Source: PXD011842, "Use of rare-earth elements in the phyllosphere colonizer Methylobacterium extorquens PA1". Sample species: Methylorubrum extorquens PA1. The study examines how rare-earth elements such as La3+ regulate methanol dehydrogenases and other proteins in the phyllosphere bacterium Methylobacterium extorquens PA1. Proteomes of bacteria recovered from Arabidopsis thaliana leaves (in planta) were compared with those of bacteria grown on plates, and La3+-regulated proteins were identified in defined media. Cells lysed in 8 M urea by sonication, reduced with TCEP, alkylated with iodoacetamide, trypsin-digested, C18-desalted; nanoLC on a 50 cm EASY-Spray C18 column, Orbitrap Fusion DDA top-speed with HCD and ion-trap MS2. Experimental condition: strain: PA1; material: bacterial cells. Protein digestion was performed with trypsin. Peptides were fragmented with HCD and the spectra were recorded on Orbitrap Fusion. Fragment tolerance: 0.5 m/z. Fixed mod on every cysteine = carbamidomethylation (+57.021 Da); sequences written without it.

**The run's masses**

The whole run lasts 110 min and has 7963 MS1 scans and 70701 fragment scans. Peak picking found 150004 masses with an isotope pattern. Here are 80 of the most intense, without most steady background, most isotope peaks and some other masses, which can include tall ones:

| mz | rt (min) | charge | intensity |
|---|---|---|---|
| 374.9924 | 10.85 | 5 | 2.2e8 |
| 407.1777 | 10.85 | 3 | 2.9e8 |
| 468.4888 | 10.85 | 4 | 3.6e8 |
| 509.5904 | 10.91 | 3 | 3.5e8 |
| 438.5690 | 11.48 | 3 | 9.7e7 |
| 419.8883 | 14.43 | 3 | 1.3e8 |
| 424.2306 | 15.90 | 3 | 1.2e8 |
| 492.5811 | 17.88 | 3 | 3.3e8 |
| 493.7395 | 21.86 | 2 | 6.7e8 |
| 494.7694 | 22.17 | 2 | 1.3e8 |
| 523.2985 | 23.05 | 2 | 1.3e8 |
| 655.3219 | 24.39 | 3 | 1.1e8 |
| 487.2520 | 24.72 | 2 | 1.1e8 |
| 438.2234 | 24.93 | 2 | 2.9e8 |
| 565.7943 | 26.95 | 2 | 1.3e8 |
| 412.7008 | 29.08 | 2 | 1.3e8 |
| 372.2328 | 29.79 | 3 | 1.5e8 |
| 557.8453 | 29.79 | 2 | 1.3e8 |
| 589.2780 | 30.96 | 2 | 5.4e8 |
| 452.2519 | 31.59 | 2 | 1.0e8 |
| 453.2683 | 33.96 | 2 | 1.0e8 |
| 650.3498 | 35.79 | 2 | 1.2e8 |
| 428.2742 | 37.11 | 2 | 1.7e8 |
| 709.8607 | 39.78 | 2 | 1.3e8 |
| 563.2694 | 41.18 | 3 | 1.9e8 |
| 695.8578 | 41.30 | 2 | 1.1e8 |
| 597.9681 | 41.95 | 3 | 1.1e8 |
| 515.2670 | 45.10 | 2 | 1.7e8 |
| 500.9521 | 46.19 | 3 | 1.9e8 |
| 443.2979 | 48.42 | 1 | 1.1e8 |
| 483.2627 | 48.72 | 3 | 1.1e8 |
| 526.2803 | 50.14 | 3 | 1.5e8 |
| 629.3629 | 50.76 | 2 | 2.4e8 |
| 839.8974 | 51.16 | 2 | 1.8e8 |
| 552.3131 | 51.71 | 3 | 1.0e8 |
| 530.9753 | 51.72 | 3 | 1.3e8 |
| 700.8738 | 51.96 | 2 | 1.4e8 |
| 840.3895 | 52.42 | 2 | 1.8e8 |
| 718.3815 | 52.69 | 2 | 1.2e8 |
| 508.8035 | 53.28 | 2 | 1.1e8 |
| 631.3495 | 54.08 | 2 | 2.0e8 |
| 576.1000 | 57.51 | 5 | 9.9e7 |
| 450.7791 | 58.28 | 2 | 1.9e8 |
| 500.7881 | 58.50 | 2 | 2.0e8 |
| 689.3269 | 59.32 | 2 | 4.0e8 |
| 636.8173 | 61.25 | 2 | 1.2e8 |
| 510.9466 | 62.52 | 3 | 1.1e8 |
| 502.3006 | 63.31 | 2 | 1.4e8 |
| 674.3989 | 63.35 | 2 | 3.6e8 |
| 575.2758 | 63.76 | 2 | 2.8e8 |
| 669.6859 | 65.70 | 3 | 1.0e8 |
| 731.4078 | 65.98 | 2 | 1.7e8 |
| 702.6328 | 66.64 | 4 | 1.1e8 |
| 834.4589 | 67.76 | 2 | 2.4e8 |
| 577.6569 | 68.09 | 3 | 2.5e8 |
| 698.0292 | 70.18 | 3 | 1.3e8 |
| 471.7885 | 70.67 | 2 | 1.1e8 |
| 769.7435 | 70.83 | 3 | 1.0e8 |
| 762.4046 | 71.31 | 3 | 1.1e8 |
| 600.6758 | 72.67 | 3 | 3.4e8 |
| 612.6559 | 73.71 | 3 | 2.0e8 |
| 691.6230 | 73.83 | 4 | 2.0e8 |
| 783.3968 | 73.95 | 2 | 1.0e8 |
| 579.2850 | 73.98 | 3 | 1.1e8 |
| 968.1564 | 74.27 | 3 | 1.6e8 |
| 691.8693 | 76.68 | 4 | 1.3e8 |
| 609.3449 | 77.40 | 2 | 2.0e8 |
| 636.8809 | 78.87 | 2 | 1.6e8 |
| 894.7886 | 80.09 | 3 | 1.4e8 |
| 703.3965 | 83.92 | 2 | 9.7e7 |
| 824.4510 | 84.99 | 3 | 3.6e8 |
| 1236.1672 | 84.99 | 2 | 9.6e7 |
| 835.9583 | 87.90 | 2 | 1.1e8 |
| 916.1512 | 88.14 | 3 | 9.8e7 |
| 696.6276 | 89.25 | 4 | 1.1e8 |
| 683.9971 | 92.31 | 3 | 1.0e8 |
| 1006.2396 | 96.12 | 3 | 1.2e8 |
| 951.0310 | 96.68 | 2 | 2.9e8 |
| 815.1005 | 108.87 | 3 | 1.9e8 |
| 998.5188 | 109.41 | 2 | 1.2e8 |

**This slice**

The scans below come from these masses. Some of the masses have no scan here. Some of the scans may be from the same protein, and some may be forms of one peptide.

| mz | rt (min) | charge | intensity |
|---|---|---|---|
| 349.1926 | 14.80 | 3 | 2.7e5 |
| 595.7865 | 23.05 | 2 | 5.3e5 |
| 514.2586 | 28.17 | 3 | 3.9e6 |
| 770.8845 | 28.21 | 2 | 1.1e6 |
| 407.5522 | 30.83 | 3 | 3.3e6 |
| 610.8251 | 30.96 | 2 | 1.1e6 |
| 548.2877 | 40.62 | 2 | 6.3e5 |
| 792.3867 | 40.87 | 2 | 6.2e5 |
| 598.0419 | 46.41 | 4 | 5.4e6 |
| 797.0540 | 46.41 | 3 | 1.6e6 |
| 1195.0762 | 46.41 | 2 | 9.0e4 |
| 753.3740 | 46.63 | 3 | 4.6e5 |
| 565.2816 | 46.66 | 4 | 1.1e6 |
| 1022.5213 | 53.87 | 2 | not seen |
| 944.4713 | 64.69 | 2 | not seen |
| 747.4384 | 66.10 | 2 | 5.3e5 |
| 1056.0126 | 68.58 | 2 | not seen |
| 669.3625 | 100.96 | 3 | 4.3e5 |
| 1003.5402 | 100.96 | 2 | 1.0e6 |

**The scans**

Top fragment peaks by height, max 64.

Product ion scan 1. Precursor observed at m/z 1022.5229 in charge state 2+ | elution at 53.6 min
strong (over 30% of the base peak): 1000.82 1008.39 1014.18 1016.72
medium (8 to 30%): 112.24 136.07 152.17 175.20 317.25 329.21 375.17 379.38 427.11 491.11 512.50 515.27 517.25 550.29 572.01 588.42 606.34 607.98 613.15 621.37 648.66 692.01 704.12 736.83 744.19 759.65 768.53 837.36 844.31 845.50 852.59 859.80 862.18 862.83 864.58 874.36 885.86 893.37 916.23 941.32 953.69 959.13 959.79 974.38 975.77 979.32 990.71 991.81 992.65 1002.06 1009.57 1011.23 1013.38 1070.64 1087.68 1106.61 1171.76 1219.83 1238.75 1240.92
Candidates:
- RYETPPTELPITEAEAAR	confident
Fragment matches: 175.20 y1 +R | 317.25 y3 +AA | 517.25 y5 +AE | 1070.64 y10 | 550.29 b4 | 845.50 b7 +PPT | 974.38 b8 +E | 1087.68 b9 +L | 136.07 Imm-Y

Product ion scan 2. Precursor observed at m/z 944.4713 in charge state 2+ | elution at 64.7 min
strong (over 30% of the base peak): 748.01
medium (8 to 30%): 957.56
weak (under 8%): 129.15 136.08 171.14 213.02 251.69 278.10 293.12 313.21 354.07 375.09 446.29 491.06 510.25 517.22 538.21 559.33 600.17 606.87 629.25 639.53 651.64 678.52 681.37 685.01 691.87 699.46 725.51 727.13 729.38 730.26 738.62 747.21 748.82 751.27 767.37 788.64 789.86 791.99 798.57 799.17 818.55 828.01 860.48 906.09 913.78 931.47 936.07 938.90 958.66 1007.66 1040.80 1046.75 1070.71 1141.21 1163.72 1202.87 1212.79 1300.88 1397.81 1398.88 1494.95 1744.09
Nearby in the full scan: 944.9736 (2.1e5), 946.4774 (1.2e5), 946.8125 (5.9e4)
Against scan 1, the neutral mass is about 156.10 Da lighter. Shared peaks include scan 1's y5 and y10. Moved by the same mass: that scan's b9 to 931.47 (b8 here).
Candidates:
- YETPPTELPITEAEAAR	confident
Fragment matches: 446.29 y4 | 517.22 y5 +A | 747.21 y7 +TE | 957.56 y9 +PI | 1070.71 y10 +L | 1300.88 y12 +TE | 1397.81 y13 +P | 699.46 y13(2+) | 748.01 y14(2+) +P | 798.57 y15(2+) +T | 293.12 b2 +YE | 931.47 b8 | 629.25 y6-17 | 730.26 y7-17 | 958.66 y9 iso1 | 1398.88 y13 iso1

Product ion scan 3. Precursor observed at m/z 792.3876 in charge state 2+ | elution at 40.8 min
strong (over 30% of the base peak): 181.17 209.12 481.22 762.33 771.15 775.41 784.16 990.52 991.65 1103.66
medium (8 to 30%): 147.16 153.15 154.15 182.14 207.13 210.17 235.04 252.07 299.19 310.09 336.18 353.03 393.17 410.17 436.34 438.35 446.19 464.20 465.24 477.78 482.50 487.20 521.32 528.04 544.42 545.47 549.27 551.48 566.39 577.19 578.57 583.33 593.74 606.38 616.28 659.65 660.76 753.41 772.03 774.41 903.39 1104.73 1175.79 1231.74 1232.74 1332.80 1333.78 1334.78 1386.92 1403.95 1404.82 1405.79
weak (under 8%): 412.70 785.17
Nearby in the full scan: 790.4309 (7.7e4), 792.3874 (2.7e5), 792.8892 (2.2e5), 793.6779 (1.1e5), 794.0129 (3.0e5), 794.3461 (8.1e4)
Candidates:
- (+43.01)-HATGAISEDDGQLVK	probable
Fragment matches: 147.16 y1 +K | 544.42 y5 | 659.65 y6 +D | 774.41 y7 +D | 903.39 y8 +E | 990.52 y9 +S | 1103.66 y10 +I | 1231.74 y12 +GA | 1332.80 y13 +T | 1403.95 y14 +A | 181.17 b1 +(+43.01)-H | 252.07 b2 +A | 353.03 b3 +T | 410.17 b4 +G | 481.22 b5 +A | 153.15 a1 | 566.39 a6 | 545.47 y5 iso1 | 660.76 y6 iso1 | 991.65 y9 iso1 | 1104.73 y10 iso1 | 1333.78 y13 iso1 | 1404.82 y14 iso1

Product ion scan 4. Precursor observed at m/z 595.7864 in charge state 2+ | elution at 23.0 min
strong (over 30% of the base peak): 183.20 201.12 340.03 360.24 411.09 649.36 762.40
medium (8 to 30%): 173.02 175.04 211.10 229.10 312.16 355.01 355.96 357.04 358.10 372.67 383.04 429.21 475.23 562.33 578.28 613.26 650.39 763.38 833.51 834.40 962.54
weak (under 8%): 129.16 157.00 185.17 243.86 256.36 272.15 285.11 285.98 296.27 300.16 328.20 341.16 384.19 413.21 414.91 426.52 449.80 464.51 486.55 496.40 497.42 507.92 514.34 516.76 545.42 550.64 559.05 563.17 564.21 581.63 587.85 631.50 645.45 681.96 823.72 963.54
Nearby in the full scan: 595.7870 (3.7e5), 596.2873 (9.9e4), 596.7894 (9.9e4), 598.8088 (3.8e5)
Candidates:
- EVEALSSDGQR	confident
Fragment matches: 175.04 y1 +R | 360.24 y3 +GQ | 475.23 y4 +D | 562.33 y5 +S | 649.36 y6 +S | 762.40 y7 +L | 833.51 y8 +A | 962.54 y9 +E | 229.10 b2 +EV | 429.21 b4 +EA | 285.11 y2-18 | 372.67 y7-18(2+) | 211.10 b2-18 | 340.03 b3-18 | 411.09 b4-18 | 201.12 a2 | 514.34 a5 | 563.17 y5 iso1 | 650.39 y6 iso1 | 763.38 y7 iso1 | 834.40 y8 iso1 | 963.54 y9 iso1

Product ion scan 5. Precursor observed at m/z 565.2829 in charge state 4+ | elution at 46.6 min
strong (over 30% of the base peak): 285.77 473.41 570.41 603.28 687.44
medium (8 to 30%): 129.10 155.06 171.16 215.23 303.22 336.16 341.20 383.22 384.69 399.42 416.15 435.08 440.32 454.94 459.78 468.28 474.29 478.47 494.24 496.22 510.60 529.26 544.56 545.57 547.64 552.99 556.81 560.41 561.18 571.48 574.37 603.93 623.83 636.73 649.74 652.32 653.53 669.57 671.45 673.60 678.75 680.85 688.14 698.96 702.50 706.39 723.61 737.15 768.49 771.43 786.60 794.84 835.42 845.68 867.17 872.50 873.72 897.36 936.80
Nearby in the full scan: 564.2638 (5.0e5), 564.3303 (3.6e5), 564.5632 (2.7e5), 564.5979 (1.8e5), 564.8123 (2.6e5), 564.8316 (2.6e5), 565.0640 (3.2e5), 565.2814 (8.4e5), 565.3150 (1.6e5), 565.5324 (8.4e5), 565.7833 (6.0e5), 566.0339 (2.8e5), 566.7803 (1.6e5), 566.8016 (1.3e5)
Candidates:
- DDHKPIETPDGPAVDTPGIGAR	confident
Fragment matches: 303.22 y3 +GAR | 473.41 y5 +GI | 570.41 y6 +P | 285.77 y6(2+) | 671.45 y7 +T | 786.60 y8 +D | 496.22 b4 | 706.39 b6 +PI | 835.42 b7 +E | 603.28 b11(2+) | 687.44 b13(2+) +PA | 737.15 b14(2+) +V | 561.18 p-18(4+) | 571.48 y6 iso1

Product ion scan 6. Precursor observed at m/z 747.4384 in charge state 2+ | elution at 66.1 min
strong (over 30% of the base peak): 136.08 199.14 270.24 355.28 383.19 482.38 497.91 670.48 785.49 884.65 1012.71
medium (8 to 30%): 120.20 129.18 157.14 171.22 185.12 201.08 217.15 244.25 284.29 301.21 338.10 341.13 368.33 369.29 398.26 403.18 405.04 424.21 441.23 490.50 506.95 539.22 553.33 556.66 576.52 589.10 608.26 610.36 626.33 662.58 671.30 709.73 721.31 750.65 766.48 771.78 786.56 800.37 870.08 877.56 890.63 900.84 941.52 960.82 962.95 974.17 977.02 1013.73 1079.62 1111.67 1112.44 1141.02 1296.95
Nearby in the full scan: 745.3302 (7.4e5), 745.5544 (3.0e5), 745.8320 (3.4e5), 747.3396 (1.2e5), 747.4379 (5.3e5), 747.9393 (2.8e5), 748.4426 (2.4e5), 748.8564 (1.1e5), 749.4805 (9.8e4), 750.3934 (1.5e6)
Candidates:
- VVAIVQVDPSTPLR	confident
Fragment matches: 670.48 y6 | 785.49 y7 +D | 884.65 y8 +V | 1012.71 y9 +Q | 506.95 y9(2+) | 1111.67 y10 +V | 556.66 y10(2+) | 199.14 b2 +VV | 270.24 b3 +A | 383.19 b4 +I | 482.38 b5 +V | 610.36 b6 +Q | 157.14 y1-18 | 368.33 y3-17 | 497.91 y9-18(2+) | 171.22 a2 | 355.28 a4 | 671.30 y6 iso1 | 786.56 y7 iso1 | 1013.73 y9 iso1

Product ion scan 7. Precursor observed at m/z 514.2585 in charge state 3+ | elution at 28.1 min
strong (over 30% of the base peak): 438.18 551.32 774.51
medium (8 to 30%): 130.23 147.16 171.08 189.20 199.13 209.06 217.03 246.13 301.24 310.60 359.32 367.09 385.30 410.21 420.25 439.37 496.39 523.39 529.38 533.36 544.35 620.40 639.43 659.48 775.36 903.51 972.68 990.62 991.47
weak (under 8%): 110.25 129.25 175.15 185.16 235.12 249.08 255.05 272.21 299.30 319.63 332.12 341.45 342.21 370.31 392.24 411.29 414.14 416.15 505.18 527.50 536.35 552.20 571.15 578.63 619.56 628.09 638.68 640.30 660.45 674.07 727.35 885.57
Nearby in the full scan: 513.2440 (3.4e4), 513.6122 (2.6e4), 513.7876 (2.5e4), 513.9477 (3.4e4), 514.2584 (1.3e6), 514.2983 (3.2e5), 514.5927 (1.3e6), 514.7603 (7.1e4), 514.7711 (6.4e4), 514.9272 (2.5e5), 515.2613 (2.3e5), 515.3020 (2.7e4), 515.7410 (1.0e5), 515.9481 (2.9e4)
Relative to scan 3, this peptide measures about 43.01 Da lighter. Recurring here: scan 3's y1, y5, y6, y7, y8 and y9. Shifted by that mass: scan 3's b2 to 209.06, b4 to 367.09, b5 to 438.18.
Candidates:
- HATGAISEDDGQLVK	confident
Fragment matches: 147.16 y1 +K | 246.13 y2 +V | 359.32 y3 +L | 544.35 y5 +GQ | 659.48 y6 +D | 774.51 y7 +D | 903.51 y8 +E | 990.62 y9 +S | 209.06 b2 +HA | 367.09 b4 +TG | 438.18 b5 +A | 551.32 b6 +I | 319.63 b7(2+) +S | 342.21 y3-17 | 420.25 b5-18 | 533.36 b6-18 | 620.40 b7-18 | 639.43 b13-18(2+) | 410.21 a5 | 523.39 a6 | 439.37 b5 iso1 | 552.20 b6 iso1 | 660.45 y6 iso1 | 775.36 y7 iso1 | 991.47 y9 iso1

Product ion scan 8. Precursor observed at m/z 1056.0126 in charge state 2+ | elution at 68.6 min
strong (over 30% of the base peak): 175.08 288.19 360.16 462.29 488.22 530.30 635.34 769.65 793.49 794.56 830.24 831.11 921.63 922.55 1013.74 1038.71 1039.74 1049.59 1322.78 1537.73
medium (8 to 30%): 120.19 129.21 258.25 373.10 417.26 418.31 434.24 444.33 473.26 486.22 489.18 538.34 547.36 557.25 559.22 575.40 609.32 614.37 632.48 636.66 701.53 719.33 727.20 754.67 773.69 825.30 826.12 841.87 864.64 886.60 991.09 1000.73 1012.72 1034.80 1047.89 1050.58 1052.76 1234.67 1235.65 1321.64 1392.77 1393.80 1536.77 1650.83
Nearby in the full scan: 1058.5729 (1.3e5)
Candidates:
- GAEGFLGSASGQQGAGTFAEIR	confident
Fragment matches: 175.08 y1 +R | 288.19 y2 +I | 417.26 y3 +E | 488.22 y4 +A | 635.34 y5 +F | 793.49 y7 +GT | 864.64 y8 +A | 921.63 y9 +G | 1049.59 y10 +Q | 1234.67 y12 +GQ | 1321.64 y13 +S | 1392.77 y14 +A | 1536.77 y16 +GS | 129.21 b2 +GA | 258.25 b3 +E | 462.29 b5 +GF | 575.40 b6 +L | 632.48 b7 +G | 719.33 b8 +S | 444.33 b5-18 | 557.25 b6-18 | 614.37 b7-18 | 701.53 b8-18 | 434.24 a5 | 547.36 a6 | 1047.89 p-17(2+) | 120.19 Imm-F | 794.56 y7 iso1 | 1050.58 y10 iso1 | 1235.65 y12 iso1

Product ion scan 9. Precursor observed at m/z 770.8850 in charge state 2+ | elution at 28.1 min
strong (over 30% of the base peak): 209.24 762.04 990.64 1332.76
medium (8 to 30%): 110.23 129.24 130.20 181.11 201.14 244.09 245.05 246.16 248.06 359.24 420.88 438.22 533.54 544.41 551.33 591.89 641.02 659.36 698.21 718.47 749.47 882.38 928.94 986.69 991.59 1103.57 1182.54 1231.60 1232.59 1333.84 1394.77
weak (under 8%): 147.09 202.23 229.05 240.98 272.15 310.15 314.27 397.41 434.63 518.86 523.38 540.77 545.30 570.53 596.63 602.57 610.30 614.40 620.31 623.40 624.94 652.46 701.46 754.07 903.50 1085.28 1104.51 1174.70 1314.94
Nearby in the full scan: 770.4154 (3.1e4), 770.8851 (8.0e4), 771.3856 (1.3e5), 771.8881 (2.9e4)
Same neutral mass as scan 7, in a different charge state and at about the same time. Recurring here: scan 7's b6, y1, y2, y3, y5, y6, y8 and y9.
Candidates:
- HATGAISEDDGQLVK	confident
Fragment matches: 147.09 y1 +K | 246.16 y2 +V | 359.24 y3 +L | 544.41 y5 +GQ | 659.36 y6 +D | 903.50 y8 +ED | 990.64 y9 +S | 1103.57 y10 +I | 1174.70 y11 +A | 1231.60 y12 +G | 1332.76 y13 +T | 209.24 b2 +HA | 310.15 b3 +T | 438.22 b5 +GA | 551.33 b6 +I | 882.38 b9 +SED | 1182.54 b12 +DGQ | 591.89 b12(2+) | 1394.77 b14 +LV | 130.20 y1-17 | 620.31 b7-18 | 749.47 b8-18 | 181.11 a2 | 523.38 a6 | 610.30 a7 | 762.04 p-18(2+) | 545.30 y5 iso1 | 991.59 y9 iso1 | 1104.51 y10 iso1 | 1333.84 y13 iso1

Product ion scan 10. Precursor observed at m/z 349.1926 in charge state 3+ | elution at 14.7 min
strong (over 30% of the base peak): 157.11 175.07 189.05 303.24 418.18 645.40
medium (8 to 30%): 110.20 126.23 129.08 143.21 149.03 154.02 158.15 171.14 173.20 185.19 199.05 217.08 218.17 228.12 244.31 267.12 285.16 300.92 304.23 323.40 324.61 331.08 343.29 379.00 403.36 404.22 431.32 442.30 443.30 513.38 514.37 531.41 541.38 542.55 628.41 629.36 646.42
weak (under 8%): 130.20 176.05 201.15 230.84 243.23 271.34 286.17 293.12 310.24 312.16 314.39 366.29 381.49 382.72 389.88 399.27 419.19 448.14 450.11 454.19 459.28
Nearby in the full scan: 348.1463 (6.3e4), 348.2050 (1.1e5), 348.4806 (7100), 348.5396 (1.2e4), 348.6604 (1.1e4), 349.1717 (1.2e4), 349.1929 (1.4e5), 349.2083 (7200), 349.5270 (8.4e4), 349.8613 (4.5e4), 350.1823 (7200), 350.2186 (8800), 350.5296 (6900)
Candidates:
- ALSENLDKR	confident
Fragment matches: 175.07 y1 +R | 303.24 y2 +K | 418.18 y3 +D | 531.41 y4 +L | 645.40 y5 +N | 323.40 y5(2+) | 431.32 y7(2+) +SE | 185.19 b2 +AL | 201.15 b4(2+) +SE | 628.41 b6 +NL | 157.11 a2 or y1-18 | 419.19 y3 iso1 | 646.42 y5 iso1

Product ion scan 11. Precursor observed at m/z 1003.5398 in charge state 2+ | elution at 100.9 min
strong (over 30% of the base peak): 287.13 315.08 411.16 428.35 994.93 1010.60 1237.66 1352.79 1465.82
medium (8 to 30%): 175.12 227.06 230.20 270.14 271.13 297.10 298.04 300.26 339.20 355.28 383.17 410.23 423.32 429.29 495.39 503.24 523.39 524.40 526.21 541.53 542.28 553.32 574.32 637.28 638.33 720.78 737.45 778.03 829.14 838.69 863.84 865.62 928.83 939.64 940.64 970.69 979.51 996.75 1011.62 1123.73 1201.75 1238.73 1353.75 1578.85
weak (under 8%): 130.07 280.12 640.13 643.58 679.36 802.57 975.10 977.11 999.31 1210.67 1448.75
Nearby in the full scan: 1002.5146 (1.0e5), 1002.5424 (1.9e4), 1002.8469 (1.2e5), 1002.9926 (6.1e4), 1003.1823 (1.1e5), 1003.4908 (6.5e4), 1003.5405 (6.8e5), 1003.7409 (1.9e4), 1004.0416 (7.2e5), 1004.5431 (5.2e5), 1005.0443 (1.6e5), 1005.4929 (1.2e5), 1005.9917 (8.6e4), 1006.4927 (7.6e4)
Candidates:
- QWLILDNIATTYAGSALR	confident
Fragment matches: 175.12 y1 +R | 503.24 y5 | 574.32 y6 +A | 737.45 y7 +Y | 838.69 y8 +T | 939.64 y9 +T | 1010.60 y10 +A | 1123.73 y11 +I | 1237.66 y12 +N | 1352.79 y13 +D | 1465.82 y14 +L | 1578.85 y15 +I | 315.08 b2 +QW | 428.35 b3 +L | 541.53 b4 +I | 996.75 b8 | 270.14 y2-18 | 1448.75 y14-17 | 297.10 b2-18 | 298.04 b2-17 | 410.23 b3-18 | 411.16 b3-17 | 523.39 b4-18 | 524.40 b4-17 | 637.28 b5-17 | 865.62 b7-18 | 979.51 b8-17 | 287.13 a2 | 994.93 p-18(2+) | 429.29 b3 iso1 | 940.64 y9 iso1 | 1011.62 y10 iso1 | 1238.73 y12 iso1 | 1353.75 y13 iso1

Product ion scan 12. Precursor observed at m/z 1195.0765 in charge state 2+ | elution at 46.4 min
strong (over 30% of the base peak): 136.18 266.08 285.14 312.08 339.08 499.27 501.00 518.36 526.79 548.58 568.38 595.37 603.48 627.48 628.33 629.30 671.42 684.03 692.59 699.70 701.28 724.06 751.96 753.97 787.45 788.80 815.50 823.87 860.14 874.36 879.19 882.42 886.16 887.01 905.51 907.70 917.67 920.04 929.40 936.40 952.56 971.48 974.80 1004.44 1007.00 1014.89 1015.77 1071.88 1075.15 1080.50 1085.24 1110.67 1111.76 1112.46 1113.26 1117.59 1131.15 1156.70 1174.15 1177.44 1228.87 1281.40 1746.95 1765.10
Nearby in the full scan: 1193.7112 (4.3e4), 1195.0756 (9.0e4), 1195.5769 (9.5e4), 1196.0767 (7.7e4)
Candidates:
- MDDHKPIETPDGPAVDTPGIGAR	probable
Fragment matches: 671.42 y7 | 1110.67 y12 | 1014.89 y20(2+) | 499.27 b4 | 627.48 b5 +K | 1111.76 y12 iso1

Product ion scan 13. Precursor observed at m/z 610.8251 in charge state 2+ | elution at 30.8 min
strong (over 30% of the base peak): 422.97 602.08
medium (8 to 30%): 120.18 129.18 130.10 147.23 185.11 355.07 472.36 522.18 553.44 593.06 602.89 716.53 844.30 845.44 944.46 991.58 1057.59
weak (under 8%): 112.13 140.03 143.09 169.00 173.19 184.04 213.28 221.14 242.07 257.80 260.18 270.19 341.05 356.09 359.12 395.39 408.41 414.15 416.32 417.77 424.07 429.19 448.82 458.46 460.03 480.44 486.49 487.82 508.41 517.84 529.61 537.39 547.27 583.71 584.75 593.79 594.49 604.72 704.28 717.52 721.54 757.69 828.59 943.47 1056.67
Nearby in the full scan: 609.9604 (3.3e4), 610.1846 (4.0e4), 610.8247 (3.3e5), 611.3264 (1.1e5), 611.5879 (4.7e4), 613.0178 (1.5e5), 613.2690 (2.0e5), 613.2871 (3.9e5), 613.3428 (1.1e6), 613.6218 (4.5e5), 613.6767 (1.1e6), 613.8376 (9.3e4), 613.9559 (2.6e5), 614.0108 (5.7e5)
Candidates:
- QTFQYHGVIK	confident
Fragment matches: 147.23 y1 +K | 260.18 y2 +I | 416.32 y4 +GV | 553.44 y5 +H | 716.53 y6 +Y | 422.97 y7(2+) +Q | 991.58 y8 +F | 129.18 y1-18 | 213.28 b2-17 | 845.44 b7-17 | 943.47 b8-18 | 944.46 b8-17 | 1056.67 b9-18 | 1057.59 b9-17 | 844.30 b7-18 or y7 | 602.08 p-18(2+) | 120.18 Imm-F | 717.52 y6 iso1

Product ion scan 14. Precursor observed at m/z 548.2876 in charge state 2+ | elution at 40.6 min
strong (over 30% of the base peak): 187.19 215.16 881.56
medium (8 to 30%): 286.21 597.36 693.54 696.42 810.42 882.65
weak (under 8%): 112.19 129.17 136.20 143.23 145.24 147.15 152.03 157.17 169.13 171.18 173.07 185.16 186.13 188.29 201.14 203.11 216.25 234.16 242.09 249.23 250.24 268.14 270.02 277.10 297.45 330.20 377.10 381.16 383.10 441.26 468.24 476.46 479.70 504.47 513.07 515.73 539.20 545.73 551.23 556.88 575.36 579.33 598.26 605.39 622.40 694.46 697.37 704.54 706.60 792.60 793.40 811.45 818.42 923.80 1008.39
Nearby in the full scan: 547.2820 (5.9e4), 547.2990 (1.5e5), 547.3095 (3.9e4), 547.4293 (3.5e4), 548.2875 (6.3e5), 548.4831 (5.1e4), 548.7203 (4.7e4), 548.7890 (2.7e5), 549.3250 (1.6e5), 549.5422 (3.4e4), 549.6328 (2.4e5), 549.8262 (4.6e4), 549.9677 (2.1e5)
Candidates:
- TLANVESFSK	confident
Fragment matches: 147.15 y1 +K | 234.16 y2 +S | 381.16 y3 +F | 468.24 y4 +S | 597.36 y5 +E | 696.42 y6 +V | 810.42 y7 +N | 881.56 y8 +A | 441.26 y8(2+) | 215.16 b2 +TL | 286.21 b3 +A | 129.17 y1-18 | 579.33 y5-18 | 268.14 b3-18 | 187.19 a2 | 598.26 y5 iso1 | 811.45 y7 iso1 | 882.65 y8 iso1

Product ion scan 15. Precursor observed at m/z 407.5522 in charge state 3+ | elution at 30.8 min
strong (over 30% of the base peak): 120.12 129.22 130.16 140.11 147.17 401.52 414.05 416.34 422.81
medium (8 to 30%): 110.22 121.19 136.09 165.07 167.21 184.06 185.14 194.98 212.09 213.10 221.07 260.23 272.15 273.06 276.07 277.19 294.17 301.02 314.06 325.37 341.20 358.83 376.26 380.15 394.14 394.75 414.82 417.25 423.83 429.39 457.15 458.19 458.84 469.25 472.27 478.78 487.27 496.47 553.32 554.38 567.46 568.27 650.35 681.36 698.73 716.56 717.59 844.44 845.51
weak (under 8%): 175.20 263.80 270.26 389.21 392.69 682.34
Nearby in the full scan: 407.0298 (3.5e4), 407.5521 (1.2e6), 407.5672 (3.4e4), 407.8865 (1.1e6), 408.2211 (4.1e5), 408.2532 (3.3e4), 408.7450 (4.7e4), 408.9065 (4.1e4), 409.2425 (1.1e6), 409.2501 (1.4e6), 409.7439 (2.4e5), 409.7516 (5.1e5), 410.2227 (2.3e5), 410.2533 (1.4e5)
Same neutral mass as scan 13, at another charge and at about the same time. Recurring here: that scan's y1, y2, y4, y5, y6 and y7(2+).
Candidates:
- QTFQYHGVIK	confident
Fragment matches: 147.17 y1 +K | 260.23 y2 +I | 416.34 y4 +GV | 553.32 y5 +H | 277.19 y5(2+) | 716.56 y6 +Y | 358.83 y6(2+) | 422.81 y7(2+) +Q | 496.47 y8(2+) +F | 129.22 y1-18 | 212.09 b2-18 | 487.27 b4-18 | 650.35 b5-18 | 472.27 b8-18(2+) | 844.44 y7 or b7-18 | 401.52 p-18(3+) | 110.22 Imm-H | 120.12 Imm-F | 136.09 Imm-Y | 417.25 y4 iso1 | 717.59 y6 iso1

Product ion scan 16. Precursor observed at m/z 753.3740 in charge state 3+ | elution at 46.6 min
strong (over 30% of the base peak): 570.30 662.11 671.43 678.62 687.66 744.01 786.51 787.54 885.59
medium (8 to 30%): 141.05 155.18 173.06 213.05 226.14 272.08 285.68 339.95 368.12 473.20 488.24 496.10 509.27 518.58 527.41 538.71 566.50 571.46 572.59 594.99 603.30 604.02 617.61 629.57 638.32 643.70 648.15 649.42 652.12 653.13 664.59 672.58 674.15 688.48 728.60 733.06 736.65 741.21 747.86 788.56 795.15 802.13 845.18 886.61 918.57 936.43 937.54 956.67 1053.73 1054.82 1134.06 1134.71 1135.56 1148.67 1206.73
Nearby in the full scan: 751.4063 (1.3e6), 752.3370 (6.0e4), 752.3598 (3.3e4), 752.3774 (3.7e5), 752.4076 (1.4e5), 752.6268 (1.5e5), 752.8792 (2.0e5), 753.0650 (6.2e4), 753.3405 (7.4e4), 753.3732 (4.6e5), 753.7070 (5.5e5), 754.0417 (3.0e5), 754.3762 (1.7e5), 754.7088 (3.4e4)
The same neutral mass as scan 5, in a different charge state and at about the same time. The peaks in common include that scan's b4, b11(2+), b13(2+), y5, y6, y6(2+), y7 and y8.
Candidates:
- DDHKPIETPDGPAVDTPGIGAR	confident
Fragment matches: 473.20 y5 | 570.30 y6 +P | 285.68 y6(2+) | 671.43 y7 +T | 786.51 y8 +D | 885.59 y9 +V | 956.67 y10 +A | 1053.73 y11 +P | 527.41 y11(2+) | 662.11 y14(2+) +PDG | 368.12 b3 +DDH | 496.10 b4 +K | 936.43 b8 | 1148.67 b10 +PD | 603.30 b11(2+) +G | 652.12 b12(2+) +P | 687.66 b13(2+) +A | 845.18 b16(2+) +VDT | 213.05 b2-18 | 918.57 b8-18 | 678.62 b13-18(2+) | 571.46 y6 iso1 | 672.58 y7 iso1 | 787.54 y8 iso1 | 886.61 y9 iso1

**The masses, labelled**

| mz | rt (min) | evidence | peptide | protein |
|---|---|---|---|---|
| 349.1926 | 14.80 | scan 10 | ALSENLDKR | MCE family protein (A0A1P8QK54) |
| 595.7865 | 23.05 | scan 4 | EVEALSSDGQR | MCE family protein (A0A1P8QK54) |
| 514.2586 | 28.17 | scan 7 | HATGAISEDDGQLVK | cysI |
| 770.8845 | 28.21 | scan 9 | HATGAISEDDGQLVK | cysI |
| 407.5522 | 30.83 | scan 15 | QTFQYHGVIK | cysI |
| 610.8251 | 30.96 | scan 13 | QTFQYHGVIK | cysI |
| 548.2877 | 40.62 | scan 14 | TLANVESFSK | MCE family protein (A0A1P8QK54) |
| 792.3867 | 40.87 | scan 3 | (+43.01)-HATGAISEDDGQLVK | cysI |
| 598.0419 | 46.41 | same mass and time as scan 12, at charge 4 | MDDHKPIETPDGPAVDTPGIGAR | cysI |
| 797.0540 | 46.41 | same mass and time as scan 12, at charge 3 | MDDHKPIETPDGPAVDTPGIGAR | cysI |
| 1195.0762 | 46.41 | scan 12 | MDDHKPIETPDGPAVDTPGIGAR | cysI |
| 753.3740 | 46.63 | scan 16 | DDHKPIETPDGPAVDTPGIGAR | cysI |
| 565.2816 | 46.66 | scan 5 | DDHKPIETPDGPAVDTPGIGAR | cysI |
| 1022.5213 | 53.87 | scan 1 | RYETPPTELPITEAEAAR | cysI |
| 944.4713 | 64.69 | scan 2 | YETPPTELPITEAEAAR | cysI |
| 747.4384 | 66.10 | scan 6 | VVAIVQVDPSTPLR | MCE family protein (A0A1P8QK54) |
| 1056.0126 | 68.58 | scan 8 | GAEGFLGSASGQQGAGTFAEIR | MCE family protein (A0A1P8QK54) |
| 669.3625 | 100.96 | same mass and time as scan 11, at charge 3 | QWLILDNIATTYAGSALR | cysI |
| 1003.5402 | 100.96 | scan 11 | QWLILDNIATTYAGSALR | cysI |

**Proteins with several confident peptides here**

- Scans 1, 2, 3, 5, 7, 9, 11, 12, 13, 15 and 16: 7 peptides of Sulfite reductase [NADPH] hemoprotein beta-component (cysI, A9W4X6, Methylorubrum extorquens). These scans cover residues 1-41, 69-83, 125-142 and 147-156 of its 612 residues.
- Scans 4, 6, 8, 10 and 14: 5 peptides of MCE family protein (KEC54_04460, A0A1P8QK54, Methylorubrum extorquens). These scans cover residues 80-93, 176-185, 254-275, 290-298 and 316-326 of its 360 residues.